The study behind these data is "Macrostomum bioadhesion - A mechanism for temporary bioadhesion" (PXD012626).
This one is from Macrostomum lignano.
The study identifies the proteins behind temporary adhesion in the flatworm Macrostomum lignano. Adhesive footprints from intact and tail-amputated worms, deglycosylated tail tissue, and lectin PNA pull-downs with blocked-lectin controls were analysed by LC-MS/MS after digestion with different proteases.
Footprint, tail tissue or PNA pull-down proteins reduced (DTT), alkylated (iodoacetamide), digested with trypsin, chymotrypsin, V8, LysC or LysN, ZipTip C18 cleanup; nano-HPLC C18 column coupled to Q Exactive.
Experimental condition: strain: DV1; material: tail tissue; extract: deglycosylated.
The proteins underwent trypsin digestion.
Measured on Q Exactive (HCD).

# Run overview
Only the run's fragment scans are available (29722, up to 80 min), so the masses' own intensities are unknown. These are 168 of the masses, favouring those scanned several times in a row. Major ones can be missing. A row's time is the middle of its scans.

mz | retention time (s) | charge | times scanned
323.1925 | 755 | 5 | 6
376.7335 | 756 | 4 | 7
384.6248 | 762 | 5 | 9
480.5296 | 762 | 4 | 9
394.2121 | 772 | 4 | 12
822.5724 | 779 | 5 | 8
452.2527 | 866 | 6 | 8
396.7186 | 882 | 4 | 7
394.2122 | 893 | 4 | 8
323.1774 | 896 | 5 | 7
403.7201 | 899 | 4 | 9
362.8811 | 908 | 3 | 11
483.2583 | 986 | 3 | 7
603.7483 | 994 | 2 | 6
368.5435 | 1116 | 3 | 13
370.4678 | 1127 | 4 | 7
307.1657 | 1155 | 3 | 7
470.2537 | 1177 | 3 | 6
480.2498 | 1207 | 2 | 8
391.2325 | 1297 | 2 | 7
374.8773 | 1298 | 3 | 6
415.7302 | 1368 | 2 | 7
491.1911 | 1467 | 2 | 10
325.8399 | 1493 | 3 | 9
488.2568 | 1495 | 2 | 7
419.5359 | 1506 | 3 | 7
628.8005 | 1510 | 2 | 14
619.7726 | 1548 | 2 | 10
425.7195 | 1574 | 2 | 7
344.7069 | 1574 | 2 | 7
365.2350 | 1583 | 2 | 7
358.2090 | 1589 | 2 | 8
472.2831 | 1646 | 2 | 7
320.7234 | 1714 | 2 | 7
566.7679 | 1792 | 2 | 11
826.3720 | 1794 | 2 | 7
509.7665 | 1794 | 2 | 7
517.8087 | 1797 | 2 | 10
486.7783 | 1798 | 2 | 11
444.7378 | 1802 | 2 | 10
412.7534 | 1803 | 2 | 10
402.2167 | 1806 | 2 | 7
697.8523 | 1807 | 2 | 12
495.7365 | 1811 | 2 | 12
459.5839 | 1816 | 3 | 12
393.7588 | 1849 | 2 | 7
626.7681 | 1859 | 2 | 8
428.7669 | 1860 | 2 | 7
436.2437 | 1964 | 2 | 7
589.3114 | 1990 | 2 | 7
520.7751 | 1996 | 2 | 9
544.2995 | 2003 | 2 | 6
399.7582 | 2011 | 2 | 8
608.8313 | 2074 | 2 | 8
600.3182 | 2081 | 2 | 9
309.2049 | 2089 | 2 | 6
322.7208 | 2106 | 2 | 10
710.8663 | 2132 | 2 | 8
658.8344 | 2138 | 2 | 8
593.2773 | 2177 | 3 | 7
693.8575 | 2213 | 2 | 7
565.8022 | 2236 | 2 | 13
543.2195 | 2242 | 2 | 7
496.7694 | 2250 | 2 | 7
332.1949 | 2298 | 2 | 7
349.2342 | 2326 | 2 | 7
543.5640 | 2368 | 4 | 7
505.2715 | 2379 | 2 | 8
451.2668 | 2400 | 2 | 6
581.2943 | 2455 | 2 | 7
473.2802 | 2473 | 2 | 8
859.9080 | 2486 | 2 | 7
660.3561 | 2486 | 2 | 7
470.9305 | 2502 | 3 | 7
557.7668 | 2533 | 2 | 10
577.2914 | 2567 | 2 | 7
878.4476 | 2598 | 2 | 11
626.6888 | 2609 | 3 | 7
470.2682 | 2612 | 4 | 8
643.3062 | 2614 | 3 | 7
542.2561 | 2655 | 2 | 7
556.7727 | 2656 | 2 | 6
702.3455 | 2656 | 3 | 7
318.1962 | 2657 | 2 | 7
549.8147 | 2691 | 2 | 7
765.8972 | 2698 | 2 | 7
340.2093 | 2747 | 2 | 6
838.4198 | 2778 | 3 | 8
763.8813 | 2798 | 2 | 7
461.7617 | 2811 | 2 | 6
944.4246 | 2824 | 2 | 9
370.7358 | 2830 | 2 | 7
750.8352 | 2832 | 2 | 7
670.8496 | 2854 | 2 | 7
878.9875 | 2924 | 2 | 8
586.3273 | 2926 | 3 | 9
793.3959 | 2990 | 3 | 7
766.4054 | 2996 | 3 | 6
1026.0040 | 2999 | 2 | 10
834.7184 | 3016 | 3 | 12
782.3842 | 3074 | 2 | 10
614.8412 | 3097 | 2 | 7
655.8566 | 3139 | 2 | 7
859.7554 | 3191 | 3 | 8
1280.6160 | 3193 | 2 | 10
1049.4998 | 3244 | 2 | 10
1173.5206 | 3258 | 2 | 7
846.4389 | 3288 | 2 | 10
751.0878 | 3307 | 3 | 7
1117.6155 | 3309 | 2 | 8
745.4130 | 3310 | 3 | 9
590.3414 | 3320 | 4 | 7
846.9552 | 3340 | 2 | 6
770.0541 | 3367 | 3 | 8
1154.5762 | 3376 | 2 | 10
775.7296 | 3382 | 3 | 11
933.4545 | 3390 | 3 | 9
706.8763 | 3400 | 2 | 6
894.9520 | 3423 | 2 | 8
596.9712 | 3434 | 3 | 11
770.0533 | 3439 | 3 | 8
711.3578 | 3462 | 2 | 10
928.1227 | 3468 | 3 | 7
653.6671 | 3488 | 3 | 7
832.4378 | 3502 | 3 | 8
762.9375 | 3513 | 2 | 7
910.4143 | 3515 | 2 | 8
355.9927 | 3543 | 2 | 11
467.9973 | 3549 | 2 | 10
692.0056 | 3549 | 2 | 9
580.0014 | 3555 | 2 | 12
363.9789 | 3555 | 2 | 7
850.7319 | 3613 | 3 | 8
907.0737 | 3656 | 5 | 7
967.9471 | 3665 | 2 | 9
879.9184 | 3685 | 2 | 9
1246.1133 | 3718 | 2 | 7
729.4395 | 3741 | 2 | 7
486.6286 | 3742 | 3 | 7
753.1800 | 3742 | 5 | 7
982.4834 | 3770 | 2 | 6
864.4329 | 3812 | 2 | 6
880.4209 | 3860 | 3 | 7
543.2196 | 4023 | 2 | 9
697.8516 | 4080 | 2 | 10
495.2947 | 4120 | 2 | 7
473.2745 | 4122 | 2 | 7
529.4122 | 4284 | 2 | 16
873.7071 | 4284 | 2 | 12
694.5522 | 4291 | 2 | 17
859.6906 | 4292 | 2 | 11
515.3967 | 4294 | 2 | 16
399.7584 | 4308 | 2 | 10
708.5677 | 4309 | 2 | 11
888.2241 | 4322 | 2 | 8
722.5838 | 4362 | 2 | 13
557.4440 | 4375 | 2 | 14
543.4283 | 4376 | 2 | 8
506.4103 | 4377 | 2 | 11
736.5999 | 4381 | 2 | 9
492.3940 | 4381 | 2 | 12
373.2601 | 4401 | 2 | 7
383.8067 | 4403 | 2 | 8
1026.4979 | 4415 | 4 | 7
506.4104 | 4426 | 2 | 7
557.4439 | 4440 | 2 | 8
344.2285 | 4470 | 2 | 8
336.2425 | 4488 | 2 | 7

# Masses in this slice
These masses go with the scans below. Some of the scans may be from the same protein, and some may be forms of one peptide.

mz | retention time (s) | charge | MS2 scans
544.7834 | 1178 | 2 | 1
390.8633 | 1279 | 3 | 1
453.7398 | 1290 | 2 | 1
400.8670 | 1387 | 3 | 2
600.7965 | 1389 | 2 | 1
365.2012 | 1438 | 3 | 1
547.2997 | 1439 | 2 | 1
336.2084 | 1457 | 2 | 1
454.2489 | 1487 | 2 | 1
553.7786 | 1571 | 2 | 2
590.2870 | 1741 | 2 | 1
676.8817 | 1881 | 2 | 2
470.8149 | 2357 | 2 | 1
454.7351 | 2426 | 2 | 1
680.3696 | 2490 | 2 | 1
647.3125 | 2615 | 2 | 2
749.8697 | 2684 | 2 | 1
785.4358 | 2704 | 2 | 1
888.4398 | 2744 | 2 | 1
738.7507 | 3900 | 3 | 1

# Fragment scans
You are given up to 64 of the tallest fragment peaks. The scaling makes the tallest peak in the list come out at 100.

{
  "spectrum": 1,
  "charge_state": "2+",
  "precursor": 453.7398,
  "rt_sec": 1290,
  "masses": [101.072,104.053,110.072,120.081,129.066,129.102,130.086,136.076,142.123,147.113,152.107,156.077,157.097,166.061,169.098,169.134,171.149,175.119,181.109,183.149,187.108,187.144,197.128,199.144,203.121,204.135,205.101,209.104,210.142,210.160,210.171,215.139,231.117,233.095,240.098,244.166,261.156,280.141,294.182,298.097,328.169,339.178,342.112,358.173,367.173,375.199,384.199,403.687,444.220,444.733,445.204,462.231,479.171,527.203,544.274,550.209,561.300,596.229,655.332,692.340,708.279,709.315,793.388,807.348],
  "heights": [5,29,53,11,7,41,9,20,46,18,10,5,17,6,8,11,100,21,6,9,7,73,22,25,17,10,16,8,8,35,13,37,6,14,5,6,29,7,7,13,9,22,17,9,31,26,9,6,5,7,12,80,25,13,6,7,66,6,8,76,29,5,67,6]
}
Best candidate: ITMVSNGGK
Confidence in the match: 0.99
From: PHB domain-containing protein (A0A1I8HKJ4)
Peak annotations:
104.053  M immonium
129.102  y1-H2O
130.086  y1-NH3
147.113  y1
187.108  y2-NH3
187.144  a2
197.128  b2-H2O
203.121  internal MV-CO
204.135  y2
205.101  internal TM-CO
215.139  b2
231.117  internal MV
233.095  internal TM
261.156  y3
328.169  b3-H2O
358.173  y4-NH3
375.199  y4
444.220  y5-H2O
444.733  parent-H2O^2+
445.204  y5-NH3
462.231  y5
544.274  y6-NH3
561.300  y6
692.340  y7
793.388  y8

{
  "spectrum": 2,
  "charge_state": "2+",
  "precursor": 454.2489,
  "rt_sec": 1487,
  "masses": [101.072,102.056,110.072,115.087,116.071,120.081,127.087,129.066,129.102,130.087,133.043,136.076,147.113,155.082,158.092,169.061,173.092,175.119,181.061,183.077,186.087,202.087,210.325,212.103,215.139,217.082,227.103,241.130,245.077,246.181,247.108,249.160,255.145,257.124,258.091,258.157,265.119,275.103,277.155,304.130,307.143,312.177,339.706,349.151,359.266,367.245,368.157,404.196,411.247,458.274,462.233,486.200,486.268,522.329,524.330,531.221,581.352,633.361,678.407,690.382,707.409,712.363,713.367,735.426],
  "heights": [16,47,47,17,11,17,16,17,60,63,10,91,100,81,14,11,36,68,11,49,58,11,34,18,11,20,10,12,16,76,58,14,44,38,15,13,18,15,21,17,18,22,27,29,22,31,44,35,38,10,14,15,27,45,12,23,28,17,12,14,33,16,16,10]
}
Best candidate: EAGQYIVK
Confidence in the match: 0.99
From: Succinate--CoA ligase [ADP-forming] subunit beta, mitochondrial (BOX15_Mlig001210g1, A0A267GTX1)
Peak annotations:
101.072  Q immonium
102.056  a1
129.102  y1-H2O
130.087  y1-NH3
136.076  Y immonium
147.113  y1
173.092  a2
183.077  b2-H2O
246.181  y2
257.124  internal AGQ
349.151  internal GQY
359.266  y3
368.157  b4-H2O
462.233  internal GQYI
522.329  y4
531.221  b5-H2O
633.361  y5-NH3
690.382  y6-NH3
707.409  y6

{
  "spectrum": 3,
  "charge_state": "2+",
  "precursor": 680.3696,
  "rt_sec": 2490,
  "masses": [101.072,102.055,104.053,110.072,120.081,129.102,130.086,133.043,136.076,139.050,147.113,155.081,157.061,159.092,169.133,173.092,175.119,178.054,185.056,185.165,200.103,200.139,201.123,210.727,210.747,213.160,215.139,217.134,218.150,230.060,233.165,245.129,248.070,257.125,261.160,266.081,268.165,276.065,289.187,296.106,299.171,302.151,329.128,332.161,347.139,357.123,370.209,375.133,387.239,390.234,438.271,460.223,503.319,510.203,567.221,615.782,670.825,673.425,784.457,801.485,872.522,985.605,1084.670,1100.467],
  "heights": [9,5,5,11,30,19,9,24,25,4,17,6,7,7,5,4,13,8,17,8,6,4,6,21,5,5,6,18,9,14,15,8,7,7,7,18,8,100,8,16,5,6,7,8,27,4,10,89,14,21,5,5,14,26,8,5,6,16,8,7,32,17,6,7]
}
Best candidate: C[Carbamidomethyl]DVIAQGIITAAK
Confidence in the match: 0.99
From: Succinate--CoA ligase [ADP-forming] subunit beta, mitochondrial (BOX15_Mlig001210g1, A0A267GTX1)
Peak annotations:
101.072  Q immonium
129.102  y1-H2O
130.086  y1-NH3
133.043  a1
147.113  y1
155.081  internal TA-H2O
173.092  internal TA
185.165  internal VI-CO
200.103  internal AQ
200.139  y2-H2O
201.123  y2-NH3
213.160  internal VI
215.139  internal IT
218.150  y2
248.070  a2
257.125  internal AQG
276.065  b2
289.187  y3
299.171  internal QGI
347.139  a3
357.123  b3-H2O
370.209  internal IAQG
375.133  b3
390.234  y4
503.319  y5
673.425  y7
784.457  y8-NH3
801.485  y8
872.522  y9
985.605  y10
1084.670  y11

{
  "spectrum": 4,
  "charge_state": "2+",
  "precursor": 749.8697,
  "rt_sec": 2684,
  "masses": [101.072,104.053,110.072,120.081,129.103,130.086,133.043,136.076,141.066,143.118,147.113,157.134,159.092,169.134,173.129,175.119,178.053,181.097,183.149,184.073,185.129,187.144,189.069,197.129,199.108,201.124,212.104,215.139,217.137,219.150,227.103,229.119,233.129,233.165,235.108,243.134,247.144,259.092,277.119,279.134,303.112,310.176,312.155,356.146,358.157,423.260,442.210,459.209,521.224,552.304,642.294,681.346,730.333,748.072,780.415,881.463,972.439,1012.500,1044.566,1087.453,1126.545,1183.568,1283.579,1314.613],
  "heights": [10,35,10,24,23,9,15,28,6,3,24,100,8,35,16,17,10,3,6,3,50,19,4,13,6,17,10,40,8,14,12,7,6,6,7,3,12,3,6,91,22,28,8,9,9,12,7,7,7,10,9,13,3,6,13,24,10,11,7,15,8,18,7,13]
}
Best candidate: AIMGNMTVEEIYK
Confidence in the match: 0.99
From: PHB domain-containing protein (A0A1I8HKJ4)
Peak annotations:
104.053  M immonium
129.103  y1-H2O
130.086  y1-NH3
136.076  Y immonium
147.113  y1
157.134  a2
185.129  b2
303.112  internal MGN
310.176  y2
423.260  y3
459.209  internal TVEE
552.304  y4
681.346  y5
780.415  y6
881.463  y7
1012.500  y8
1126.545  y9
1183.568  y10
1314.613  y11

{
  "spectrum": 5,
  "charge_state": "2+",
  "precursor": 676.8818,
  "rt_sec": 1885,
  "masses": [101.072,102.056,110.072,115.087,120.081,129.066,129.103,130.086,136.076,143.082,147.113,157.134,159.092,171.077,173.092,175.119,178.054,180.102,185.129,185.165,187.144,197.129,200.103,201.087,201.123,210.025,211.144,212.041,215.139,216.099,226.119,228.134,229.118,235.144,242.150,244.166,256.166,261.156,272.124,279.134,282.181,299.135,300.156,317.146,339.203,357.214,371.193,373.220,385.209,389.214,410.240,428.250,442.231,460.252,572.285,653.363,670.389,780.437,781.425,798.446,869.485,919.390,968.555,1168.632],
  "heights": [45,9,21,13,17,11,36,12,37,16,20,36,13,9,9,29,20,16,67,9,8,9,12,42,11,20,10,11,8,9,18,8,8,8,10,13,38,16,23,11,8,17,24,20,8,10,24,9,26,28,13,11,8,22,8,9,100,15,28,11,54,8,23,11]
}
Best candidate: LAAEVAQPLAGANK
Confidence in the match: 0.99
From: PHB domain-containing protein (A0A1I8HKJ4)
Peak annotations:
101.072  Q immonium
102.056  E immonium
115.087  internal AA-CO
129.066  internal AG
129.103  y1-H2O
130.086  y1-NH3
143.082  internal AA
147.113  y1
157.134  a2
173.092  internal AE-CO
185.129  b2
200.103  internal AQ
201.087  internal AE
201.123  internal EV-CO
211.144  internal PL
226.119  internal QP
229.118  internal EV
242.150  internal LAG
256.166  b3
261.156  y2
272.124  internal AAE
282.181  internal PLA
300.156  internal AEV
339.203  internal QPL
357.214  a4
371.193  internal AAEV
385.209  b4
389.214  y4
410.240  internal AQPL
460.252  y5
653.363  y7-NH3
670.389  y7
781.425  y8-NH3
798.446  y8
869.485  y9
968.555  y10
1168.632  y12

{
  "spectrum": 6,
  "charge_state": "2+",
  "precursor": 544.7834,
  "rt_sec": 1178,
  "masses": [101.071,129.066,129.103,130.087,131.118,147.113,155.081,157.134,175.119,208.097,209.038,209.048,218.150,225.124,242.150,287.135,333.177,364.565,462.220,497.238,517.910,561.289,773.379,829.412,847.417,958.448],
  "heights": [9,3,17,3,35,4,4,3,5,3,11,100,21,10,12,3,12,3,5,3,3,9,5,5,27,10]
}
Best candidate: LQGTQVEDAK
Confidence in the match: 0.99
From: Succinate--CoA ligase [ADP-forming] subunit beta, mitochondrial (BOX15_Mlig001210g1, A0A267GTX1)
Peak annotations:
101.071  Q immonium
129.103  y1-H2O
130.087  y1-NH3
147.113  y1
218.150  y2
225.124  b2-NH3
242.150  b2
287.135  internal QGT
333.177  y3
462.220  y4
561.289  y5
829.412  y8-H2O
847.417  y8
958.448  y9-NH3

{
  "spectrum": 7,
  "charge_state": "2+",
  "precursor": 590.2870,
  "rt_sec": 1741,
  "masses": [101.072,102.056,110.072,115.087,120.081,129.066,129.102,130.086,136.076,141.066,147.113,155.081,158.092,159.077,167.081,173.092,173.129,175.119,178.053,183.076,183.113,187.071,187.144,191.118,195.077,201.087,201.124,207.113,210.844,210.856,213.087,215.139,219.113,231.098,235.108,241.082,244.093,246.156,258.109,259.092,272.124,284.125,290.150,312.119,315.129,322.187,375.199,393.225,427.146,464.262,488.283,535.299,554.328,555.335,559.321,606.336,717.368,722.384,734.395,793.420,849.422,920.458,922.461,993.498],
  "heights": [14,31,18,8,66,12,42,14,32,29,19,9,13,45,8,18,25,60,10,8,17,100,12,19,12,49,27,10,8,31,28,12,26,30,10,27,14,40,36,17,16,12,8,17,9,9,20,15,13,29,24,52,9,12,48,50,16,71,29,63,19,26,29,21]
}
Best candidate: GEAEAYAIEAR
Confidence in the match: 0.99
From: PHB domain-containing protein (A0A1I8HKJ4)
Peak annotations:
102.056  E immonium
136.076  Y immonium
158.092  y1-NH3
159.077  a2
175.119  y1
187.071  b2
246.156  y2
258.109  b3
272.124  internal AEA
375.199  y3
488.283  y4
559.321  y5
722.384  y6
793.420  y7
922.461  y8
993.498  y9

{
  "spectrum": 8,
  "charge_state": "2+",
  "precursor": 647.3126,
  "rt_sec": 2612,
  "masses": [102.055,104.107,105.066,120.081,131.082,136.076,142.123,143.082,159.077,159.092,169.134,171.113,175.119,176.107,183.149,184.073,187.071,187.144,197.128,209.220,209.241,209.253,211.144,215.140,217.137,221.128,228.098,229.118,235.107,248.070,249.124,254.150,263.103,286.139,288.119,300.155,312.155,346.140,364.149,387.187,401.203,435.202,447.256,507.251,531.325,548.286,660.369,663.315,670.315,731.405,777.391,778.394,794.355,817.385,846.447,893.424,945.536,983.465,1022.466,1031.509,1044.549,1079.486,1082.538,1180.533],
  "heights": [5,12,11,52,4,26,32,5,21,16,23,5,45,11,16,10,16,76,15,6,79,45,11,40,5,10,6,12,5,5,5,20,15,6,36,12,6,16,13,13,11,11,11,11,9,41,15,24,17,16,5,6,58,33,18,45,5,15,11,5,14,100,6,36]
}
Best candidate: ITGEVMDIMER
Confidence in the match: 0.99
From: PHB domain-containing protein (A0A1I8HKJ4)
Peak annotations:
102.055  E immonium
131.082  internal TG-CO
159.077  internal TG
175.119  y1
187.071  internal GE
187.144  a2
197.128  b2-H2O
215.140  b2
229.118  internal EV
254.150  b3-H2O
286.139  internal GEV
288.119  internal TGE
387.187  internal TGEV
401.203  b4
435.202  y3
548.286  y4
663.315  y5
794.355  y6
893.424  y7
1022.466  y8
1079.486  y9
1180.533  y10

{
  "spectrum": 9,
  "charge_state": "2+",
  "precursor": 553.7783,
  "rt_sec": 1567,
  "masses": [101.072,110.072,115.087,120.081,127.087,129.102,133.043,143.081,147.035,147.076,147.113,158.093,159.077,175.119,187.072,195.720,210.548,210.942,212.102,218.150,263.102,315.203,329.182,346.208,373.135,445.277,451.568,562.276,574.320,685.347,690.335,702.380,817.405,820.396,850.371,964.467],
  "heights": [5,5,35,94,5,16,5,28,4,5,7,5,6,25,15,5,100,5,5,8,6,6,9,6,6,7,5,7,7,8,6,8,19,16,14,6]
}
Best candidate: AAFDQEVQAK
Confidence in the match: 0.99
From: PHB domain-containing protein (A0A1I8HKJ4)
Peak annotations:
101.072  Q immonium
115.087  a2
120.081  F immonium
129.102  y1-H2O
143.081  b2
147.113  y1
218.150  y2
263.102  internal FD
329.182  y3-NH3
346.208  y3
373.135  internal DQE
445.277  y4
574.320  y5
685.347  y6-NH3
702.380  y6
817.405  y7
964.467  y8

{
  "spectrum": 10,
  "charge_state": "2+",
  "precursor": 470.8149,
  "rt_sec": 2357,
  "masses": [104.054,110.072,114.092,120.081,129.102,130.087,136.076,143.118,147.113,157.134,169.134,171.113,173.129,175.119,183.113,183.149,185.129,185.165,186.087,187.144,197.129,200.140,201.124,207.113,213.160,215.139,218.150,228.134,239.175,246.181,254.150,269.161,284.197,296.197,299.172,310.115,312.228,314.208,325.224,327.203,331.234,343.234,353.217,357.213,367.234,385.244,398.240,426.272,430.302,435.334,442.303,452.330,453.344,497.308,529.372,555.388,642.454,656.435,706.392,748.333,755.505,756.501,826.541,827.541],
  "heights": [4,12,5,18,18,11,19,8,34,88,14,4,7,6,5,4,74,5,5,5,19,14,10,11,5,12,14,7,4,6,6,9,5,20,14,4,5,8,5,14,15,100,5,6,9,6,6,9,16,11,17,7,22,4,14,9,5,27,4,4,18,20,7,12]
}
Best candidate: LANIVVLAK
Confidence in the match: 0.99
From: Succinate--CoA ligase [ADP-forming] subunit beta, mitochondrial (BOX15_Mlig001210g1, A0A267GTX1)
Peak annotations:
129.102  y1-H2O
130.087  y1-NH3
147.113  y1
157.134  a2
185.129  b2
200.140  y2-H2O
201.124  y2-NH3
218.150  y2
299.172  b3
312.228  internal IVV
314.208  y3-NH3
327.203  internal NIV
331.234  y3
398.240  internal ANIV
426.272  internal NIVV
430.302  y4
529.372  y5
642.454  y6
756.501  y7
827.541  y8
Probable co-eluting peptide: LAVTIVPVK [z=2] - y2 246.181, b3 284.197, y3 343.234, b4 385.244, y4 442.303, y5 555.388, y6 656.435, y7 755.505, y8 826.541

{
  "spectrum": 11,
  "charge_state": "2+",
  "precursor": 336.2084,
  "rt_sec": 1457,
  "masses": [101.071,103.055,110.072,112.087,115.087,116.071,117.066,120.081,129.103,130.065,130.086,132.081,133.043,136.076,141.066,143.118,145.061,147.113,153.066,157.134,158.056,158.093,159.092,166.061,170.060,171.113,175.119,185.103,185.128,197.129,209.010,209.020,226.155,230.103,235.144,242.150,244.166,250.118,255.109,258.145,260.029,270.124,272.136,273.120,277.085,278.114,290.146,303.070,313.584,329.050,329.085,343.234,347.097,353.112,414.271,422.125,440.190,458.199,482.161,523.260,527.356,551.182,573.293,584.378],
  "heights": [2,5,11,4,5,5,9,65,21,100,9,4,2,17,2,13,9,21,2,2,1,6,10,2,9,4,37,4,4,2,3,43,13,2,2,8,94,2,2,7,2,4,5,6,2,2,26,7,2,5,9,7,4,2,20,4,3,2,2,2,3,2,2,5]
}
Best candidate: SGIAVPK
Confidence in the match: 0.99
From: Succinate--CoA ligase [ADP-forming] subunit beta, mitochondrial (BOX15_Mlig001210g1, A0A267GTX1)
Peak annotations:
117.066  a2
129.103  y1-H2O
130.086  y1-NH3
145.061  b2
147.113  y1
226.155  y2-H2O
242.150  internal GIA
244.166  y2
258.145  b3
343.234  y3
414.271  y4
527.356  y5
584.378  y6

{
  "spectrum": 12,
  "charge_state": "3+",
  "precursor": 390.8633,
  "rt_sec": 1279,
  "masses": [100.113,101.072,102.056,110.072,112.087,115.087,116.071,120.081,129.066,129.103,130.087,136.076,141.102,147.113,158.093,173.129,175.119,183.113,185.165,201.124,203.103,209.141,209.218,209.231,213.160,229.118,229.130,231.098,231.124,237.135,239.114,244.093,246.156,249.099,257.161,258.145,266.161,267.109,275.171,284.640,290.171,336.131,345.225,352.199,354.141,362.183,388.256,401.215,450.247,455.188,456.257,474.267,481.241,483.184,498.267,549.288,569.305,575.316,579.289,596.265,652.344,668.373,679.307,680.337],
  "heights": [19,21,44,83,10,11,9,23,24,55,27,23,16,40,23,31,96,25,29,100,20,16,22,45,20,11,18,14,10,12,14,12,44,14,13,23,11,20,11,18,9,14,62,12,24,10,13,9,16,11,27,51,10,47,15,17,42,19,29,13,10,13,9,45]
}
Best candidate: SEHEITEVAR
Confidence in the match: 0.99
From: a variant or close relative of PHB domain-containing protein (A0A1I8HKJ4)
Peak annotations:
102.056  E immonium
110.072  H immonium
112.087  R-NH3 immonium
158.093  y1-NH3
175.119  y1
229.130  y2-NH3
246.156  y2
336.131  b3-H2O
345.225  y3
354.141  b3
455.188  a4
456.257  y4-H2O
474.267  y4
481.241  internal HEIT
483.184  b4
575.316  y5
596.265  b5
679.307  b6-H2O
Probable co-eluting peptide: IVAPPER [z=2] - b2 213.160, y3 401.215, y4 498.267, y5 569.305, y6 668.373

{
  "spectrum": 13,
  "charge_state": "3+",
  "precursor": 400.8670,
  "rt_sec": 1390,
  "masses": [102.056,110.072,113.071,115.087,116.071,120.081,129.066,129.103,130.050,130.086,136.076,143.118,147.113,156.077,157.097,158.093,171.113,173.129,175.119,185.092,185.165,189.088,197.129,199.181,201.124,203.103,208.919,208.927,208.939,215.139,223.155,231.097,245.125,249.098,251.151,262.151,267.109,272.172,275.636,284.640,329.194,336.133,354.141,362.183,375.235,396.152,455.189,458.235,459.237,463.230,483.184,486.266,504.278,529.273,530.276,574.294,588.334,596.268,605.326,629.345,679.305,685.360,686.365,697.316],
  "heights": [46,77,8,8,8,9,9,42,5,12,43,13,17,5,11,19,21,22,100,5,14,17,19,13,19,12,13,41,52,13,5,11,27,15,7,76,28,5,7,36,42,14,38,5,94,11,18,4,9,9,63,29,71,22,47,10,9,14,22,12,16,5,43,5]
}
Best candidate: SEHEITEISR
Confidence in the match: 0.99
From: PHB domain-containing protein (A0A1I8HKJ4)
Peak annotations:
102.056  E immonium
110.072  H immonium
158.093  y1-NH3
173.129  internal IS-CO
175.119  y1
189.088  a2
197.129  internal IT-H2O
201.124  internal IS
203.103  internal TE-CO
215.139  internal IT
231.097  internal TE
245.125  y2-NH3
249.098  internal EH-H2O
262.151  y2
267.109  internal EH
336.133  b3-H2O
354.141  b3
375.235  y3
396.152  internal EHE
455.189  a4
483.184  b4
486.266  y4-H2O
504.278  y4
596.268  b5
605.326  y5
679.305  b6-H2O
697.316  b6

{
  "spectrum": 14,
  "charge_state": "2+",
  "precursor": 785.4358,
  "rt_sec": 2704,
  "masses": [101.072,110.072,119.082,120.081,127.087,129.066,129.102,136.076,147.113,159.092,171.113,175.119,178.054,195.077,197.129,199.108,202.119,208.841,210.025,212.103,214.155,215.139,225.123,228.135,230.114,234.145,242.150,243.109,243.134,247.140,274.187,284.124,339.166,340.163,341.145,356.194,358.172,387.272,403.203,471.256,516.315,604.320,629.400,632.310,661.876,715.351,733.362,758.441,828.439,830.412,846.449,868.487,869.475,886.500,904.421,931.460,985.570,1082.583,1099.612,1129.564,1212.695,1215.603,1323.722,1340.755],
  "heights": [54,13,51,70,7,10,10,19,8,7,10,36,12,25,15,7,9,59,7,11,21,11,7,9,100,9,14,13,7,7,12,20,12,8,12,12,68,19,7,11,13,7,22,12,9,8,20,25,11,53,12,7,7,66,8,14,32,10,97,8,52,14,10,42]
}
Best candidate: TQQINVQELEIVR
Confidence in the match: 0.99
From: PHB domain-containing protein (A0A1I8HKJ4)
Peak annotations:
101.072  Q immonium
175.119  y1
202.119  a2
212.103  b2-H2O
214.155  internal QI-CO
215.139  internal EL-CO
225.123  internal EL-H2O
228.135  internal IN
230.114  b2
242.150  internal QI
243.134  internal EL
274.187  y2
340.163  b3-H2O
341.145  b3-NH3
356.194  internal QIN
358.172  b3
387.272  y3
471.256  b4
516.315  y4
629.400  y5
661.876  y11-H2O^2+
758.441  y6
868.487  y7-H2O
869.475  y7-NH3
886.500  y7
985.570  y8
1082.583  y9-NH3
1099.612  y9
1212.695  y10
1323.722  y11-NH3
1340.755  y11

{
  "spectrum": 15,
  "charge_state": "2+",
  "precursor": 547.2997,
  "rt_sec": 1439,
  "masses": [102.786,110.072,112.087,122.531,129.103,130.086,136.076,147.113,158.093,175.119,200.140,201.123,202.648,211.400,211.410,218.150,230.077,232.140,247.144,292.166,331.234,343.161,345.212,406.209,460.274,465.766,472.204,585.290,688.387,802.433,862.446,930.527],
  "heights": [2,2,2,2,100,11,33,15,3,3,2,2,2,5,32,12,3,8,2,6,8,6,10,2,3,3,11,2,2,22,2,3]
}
Best candidate: YKNDIEIAK
Confidence in the match: 0.99
From: PHB domain-containing protein (A0A1I8HKJ4)
Peak annotations:
129.103  y1-H2O
130.086  y1-NH3
136.076  Y immonium
147.113  y1
200.140  y2-H2O
201.123  y2-NH3
218.150  y2
292.166  b2
331.234  y3
343.161  internal NDI
406.209  b3
460.274  y4
465.766  y8^2+
472.204  internal NDIE
688.387  y6
802.433  y7
930.527  y8

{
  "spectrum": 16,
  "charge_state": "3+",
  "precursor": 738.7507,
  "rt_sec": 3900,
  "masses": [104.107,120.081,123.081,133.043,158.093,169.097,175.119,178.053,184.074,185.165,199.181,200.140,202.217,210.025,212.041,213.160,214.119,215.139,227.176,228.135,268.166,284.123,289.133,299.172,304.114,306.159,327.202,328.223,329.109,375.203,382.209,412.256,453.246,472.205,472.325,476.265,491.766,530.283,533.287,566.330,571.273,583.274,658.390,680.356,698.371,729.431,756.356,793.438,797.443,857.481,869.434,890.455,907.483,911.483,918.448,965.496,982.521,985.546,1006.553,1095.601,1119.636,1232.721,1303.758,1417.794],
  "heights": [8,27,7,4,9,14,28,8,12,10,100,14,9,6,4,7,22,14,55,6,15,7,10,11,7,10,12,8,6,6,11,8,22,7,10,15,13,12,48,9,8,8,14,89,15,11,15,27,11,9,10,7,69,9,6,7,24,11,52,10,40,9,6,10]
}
Best candidate: IITSDPAVNAILVNIFGGIMR
Confidence in the match: 0.99
From: Succinate--CoA ligase [ADP-forming] subunit beta, mitochondrial (BOX15_Mlig001210g1, A0A267GTX1)
Peak annotations:
120.081  F immonium
158.093  y1-NH3
169.097  internal PA
175.119  y1
185.165  internal LV-CO
199.181  a2
200.140  internal NI-CO
213.160  internal LV
214.119  internal VN
215.139  internal IT
227.176  b2
228.135  internal NI
268.166  internal PAV
284.123  internal DPA
289.133  y2-NH3
299.172  internal NAI
304.114  internal TSD
306.159  y2
327.202  internal LVN
328.223  b3
375.203  internal NIF
382.209  internal PAVN
412.256  internal NAIL
453.246  internal PAVNA
476.265  y4
530.283  b5
533.287  y5
566.330  internal PAVNAI
680.356  y6
698.371  b7
793.438  y7
797.443  b8
890.455  y8-NH3
907.483  y8
911.483  b9
965.496  b10-NH3
982.521  b10
1006.553  y9
1095.601  b11
1119.636  y10
1232.721  y11
1303.758  y12
1417.794  y13

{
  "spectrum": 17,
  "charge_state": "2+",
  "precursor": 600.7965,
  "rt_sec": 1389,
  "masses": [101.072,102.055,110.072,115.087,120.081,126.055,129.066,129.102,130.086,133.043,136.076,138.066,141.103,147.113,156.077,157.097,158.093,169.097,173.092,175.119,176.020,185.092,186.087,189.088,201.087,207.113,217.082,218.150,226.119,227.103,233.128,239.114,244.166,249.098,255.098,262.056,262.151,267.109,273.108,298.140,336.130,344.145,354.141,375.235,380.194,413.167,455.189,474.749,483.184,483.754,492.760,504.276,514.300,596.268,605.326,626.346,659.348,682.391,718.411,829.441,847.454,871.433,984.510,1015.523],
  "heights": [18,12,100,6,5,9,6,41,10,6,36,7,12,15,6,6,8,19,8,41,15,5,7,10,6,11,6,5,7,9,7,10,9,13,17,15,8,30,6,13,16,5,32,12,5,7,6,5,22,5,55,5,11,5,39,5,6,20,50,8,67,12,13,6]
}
The same neutral mass as scan 13, in a different charge state and at about the same time. Recurring here: scan 13's b3, b4, b5, y1, y2, y3, y4 and y5.
Best candidate: SEHEITEISR
Confidence in the match: 0.99
From: PHB domain-containing protein (A0A1I8HKJ4)
Peak annotations:
102.055  E immonium
110.072  H immonium
158.093  y1-NH3
175.119  y1
189.088  a2
217.082  b2
239.114  internal EH-CO
249.098  internal EH-H2O
262.151  y2
267.109  internal EH
336.130  b3-H2O
354.141  b3
375.235  y3
380.194  internal HEI
455.189  a4
483.184  b4
483.754  y8-H2O^2+
492.760  y8^2+
504.276  y4
596.268  b5
605.326  y5
718.411  y6
829.441  y7-H2O
847.454  y7
984.510  y8

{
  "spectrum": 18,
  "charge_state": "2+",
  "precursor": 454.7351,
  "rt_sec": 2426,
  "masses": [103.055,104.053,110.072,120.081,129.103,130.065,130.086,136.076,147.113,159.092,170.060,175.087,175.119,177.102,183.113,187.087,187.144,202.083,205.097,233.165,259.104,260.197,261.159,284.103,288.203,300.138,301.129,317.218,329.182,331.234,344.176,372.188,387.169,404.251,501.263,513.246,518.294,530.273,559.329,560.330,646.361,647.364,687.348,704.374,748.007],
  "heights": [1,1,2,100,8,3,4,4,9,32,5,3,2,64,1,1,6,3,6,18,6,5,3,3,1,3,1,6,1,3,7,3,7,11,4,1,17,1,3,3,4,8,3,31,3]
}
Best candidate: GFWNSGLK
Confidence in the match: 0.99
From: Succinate--CoA ligase [ADP-forming] subunit beta, mitochondrial (BOX15_Mlig001210g1, A0A267GTX1)
Peak annotations:
120.081  F immonium
129.103  y1-H2O
130.086  y1-NH3
147.113  y1
159.092  W immonium
177.102  a2
187.087  b2-H2O
202.083  internal NS
205.097  b2
259.104  internal NSG
260.197  y2
301.129  internal WN
317.218  y3
344.176  y6-NH3^2+
372.188  internal NSGL
404.251  y4
501.263  y5-NH3
518.294  y5
687.348  y6-NH3
704.374  y6

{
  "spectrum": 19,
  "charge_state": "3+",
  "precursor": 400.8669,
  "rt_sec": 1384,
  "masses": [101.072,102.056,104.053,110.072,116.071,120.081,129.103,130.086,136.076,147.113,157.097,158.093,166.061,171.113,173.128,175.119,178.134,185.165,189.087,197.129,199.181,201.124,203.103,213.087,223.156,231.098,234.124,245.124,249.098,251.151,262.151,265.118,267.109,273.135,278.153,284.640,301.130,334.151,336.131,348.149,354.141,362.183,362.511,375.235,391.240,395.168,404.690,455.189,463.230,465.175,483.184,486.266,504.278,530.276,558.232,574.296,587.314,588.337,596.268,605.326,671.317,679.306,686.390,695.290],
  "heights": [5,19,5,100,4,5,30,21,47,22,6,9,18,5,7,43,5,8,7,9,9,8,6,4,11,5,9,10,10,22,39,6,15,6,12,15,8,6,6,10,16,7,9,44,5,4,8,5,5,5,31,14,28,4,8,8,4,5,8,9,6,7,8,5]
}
The same precursor as scan 13 and at about the same time. Recurring here: scan 13's b3, b4, b5, y1, y2, y3, y4 and y5.
Best candidate: SEHEITEISR
Confidence in the match: 0.99
From: PHB domain-containing protein (A0A1I8HKJ4)
Peak annotations:
102.056  E immonium
110.072  H immonium
158.093  y1-NH3
173.128  internal IS-CO
175.119  y1
189.087  a2
201.124  internal IS
203.103  internal TE-CO
213.087  internal TE-H2O
231.098  internal TE
245.124  y2-NH3
249.098  internal EH-H2O
262.151  y2
267.109  internal EH
336.131  b3-H2O
354.141  b3
375.235  y3
455.189  a4
465.175  b4-H2O
483.184  b4
486.266  y4-H2O
504.278  y4
587.314  y5-H2O
596.268  b5
605.326  y5
679.306  b6-H2O

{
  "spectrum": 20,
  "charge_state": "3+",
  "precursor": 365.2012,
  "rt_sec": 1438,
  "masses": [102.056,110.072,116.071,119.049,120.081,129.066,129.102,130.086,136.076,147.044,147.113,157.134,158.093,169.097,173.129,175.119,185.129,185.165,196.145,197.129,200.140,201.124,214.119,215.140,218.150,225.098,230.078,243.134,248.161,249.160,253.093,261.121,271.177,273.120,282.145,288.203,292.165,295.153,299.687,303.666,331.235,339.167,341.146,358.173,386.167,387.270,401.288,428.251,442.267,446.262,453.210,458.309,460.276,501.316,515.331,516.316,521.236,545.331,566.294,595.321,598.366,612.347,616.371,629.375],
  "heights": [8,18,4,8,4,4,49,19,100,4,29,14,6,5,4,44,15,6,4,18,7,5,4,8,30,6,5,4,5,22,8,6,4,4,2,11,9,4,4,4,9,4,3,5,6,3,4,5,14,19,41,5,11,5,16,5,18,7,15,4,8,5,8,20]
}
The same neutral mass as scan 15, in a different charge state and at about the same time. The peaks in common include that scan's b2, y1, y2, y3 and y4.
Best candidate: YKNDIEIAK
Confidence in the match: 0.99
From: PHB domain-containing protein (A0A1I8HKJ4)
Peak annotations:
102.056  E immonium
129.102  y1-H2O
130.086  y1-NH3
136.076  Y immonium
147.113  y1
200.140  y2-H2O
201.124  y2-NH3
218.150  y2
261.121  b4^2+
292.165  b2
331.235  y3
358.173  internal KND
442.267  y4-H2O
460.276  y4
521.236  b4

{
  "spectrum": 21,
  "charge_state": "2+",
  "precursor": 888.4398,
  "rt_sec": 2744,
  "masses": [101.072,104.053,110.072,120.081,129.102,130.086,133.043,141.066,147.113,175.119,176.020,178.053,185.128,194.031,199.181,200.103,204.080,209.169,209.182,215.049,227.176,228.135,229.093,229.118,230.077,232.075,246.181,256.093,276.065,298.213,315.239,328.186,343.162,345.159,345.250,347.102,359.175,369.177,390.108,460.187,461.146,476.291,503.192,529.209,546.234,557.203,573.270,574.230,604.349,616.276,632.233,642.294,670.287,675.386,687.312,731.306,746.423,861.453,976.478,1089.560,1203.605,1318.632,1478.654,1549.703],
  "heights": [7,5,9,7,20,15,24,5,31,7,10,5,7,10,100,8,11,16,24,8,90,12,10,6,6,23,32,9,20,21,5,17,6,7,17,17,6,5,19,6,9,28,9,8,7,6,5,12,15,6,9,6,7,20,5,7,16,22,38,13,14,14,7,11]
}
Best candidate: ILAC[Carbamidomethyl]DNLDDAAQMVVK
Confidence in the match: 0.99
From: Succinate--CoA ligase [ADP-forming] subunit beta, mitochondrial (BOX15_Mlig001210g1, A0A267GTX1)
Peak annotations:
101.072  Q immonium
104.053  M immonium
129.102  y1-H2O
130.086  y1-NH3
133.043  C(cam) immonium
147.113  y1
185.128  internal LA
199.181  a2
200.103  internal AQ
204.080  internal AC[Carbamidomethyl]-CO
227.176  b2
228.135  internal NL
229.118  internal LD
230.077  internal DN
232.075  internal AC[Carbamidomethyl]
246.181  y2
276.065  internal C[Carbamidomethyl]D
298.213  b3
343.162  internal DNL
345.159  internal LAC[Carbamidomethyl]
345.250  y3
347.102  internal AC[Carbamidomethyl]D
359.175  internal QMV
390.108  internal C[Carbamidomethyl]DN
460.187  internal LAC[Carbamidomethyl]D
461.146  internal AC[Carbamidomethyl]DN
476.291  y4
503.192  internal C[Carbamidomethyl]DNL
573.270  b5
604.349  y5
670.287  b6-NH3
675.386  y6
687.312  b6
746.423  y7
861.453  y8
976.478  y9
1089.560  y10
1203.605  y11
1318.632  y12
1478.654  y13
1549.703  y14

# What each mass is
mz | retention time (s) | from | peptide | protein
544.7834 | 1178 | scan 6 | LQGTQVEDAK | Succinate--CoA ligase [ADP-forming] subunit beta, mitochondrial (A0A267GTX1)
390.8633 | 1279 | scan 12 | SEHEITEVAR | a variant or close relative of PHB domain-containing protein (A0A1I8HKJ4)
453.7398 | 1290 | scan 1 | ITMVSNGGK | PHB domain-containing protein (A0A1I8HKJ4)
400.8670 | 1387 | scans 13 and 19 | SEHEITEISR | PHB domain-containing protein (A0A1I8HKJ4)
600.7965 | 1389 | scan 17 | SEHEITEISR | PHB domain-containing protein (A0A1I8HKJ4)
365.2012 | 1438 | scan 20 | YKNDIEIAK | PHB domain-containing protein (A0A1I8HKJ4)
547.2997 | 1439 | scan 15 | YKNDIEIAK | PHB domain-containing protein (A0A1I8HKJ4)
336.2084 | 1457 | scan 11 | SGIAVPK | Succinate--CoA ligase [ADP-forming] subunit beta, mitochondrial (A0A267GTX1)
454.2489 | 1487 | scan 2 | EAGQYIVK | Succinate--CoA ligase [ADP-forming] subunit beta, mitochondrial (A0A267GTX1)
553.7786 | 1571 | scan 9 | AAFDQEVQAK | PHB domain-containing protein (A0A1I8HKJ4)
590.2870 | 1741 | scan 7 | GEAEAYAIEAR | PHB domain-containing protein (A0A1I8HKJ4)
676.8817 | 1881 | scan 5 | LAAEVAQPLAGANK | PHB domain-containing protein (A0A1I8HKJ4)
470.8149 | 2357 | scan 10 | LANIVVLAK | Succinate--CoA ligase [ADP-forming] subunit beta, mitochondrial (A0A267GTX1)
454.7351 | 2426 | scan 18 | GFWNSGLK | Succinate--CoA ligase [ADP-forming] subunit beta, mitochondrial (A0A267GTX1)
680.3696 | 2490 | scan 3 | C[Carbamidomethyl]DVIAQGIITAAK | Succinate--CoA ligase [ADP-forming] subunit beta, mitochondrial (A0A267GTX1)
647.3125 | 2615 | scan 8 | ITGEVMDIMER | PHB domain-containing protein (A0A1I8HKJ4)
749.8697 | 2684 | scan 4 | AIMGNMTVEEIYK | PHB domain-containing protein (A0A1I8HKJ4)
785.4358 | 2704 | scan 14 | TQQINVQELEIVR | PHB domain-containing protein (A0A1I8HKJ4)
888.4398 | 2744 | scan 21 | ILAC[Carbamidomethyl]DNLDDAAQMVVK | Succinate--CoA ligase [ADP-forming] subunit beta, mitochondrial (A0A267GTX1)
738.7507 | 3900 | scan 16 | IITSDPAVNAILVNIFGGIMR | Succinate--CoA ligase [ADP-forming] subunit beta, mitochondrial (A0A267GTX1)

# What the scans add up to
- Scans 1, 4, 5, 7, 8, 9, 12, 13, 14, 15, 17, 19 and 20: 10 peptides of PHB domain-containing protein (A0A1I8HKJ4) or of its close relatives.
- Scans 2, 3, 6, 10, 11, 16, 18 and 21: 8 peptides of Succinate--CoA ligase [ADP-forming] subunit beta, mitochondrial (BOX15_Mlig001210g1, A0A267GTX1). These scans cover residues 42-48, 93-100, 220-227, 348-381, 393-402 and 412-436 of its 448 residues.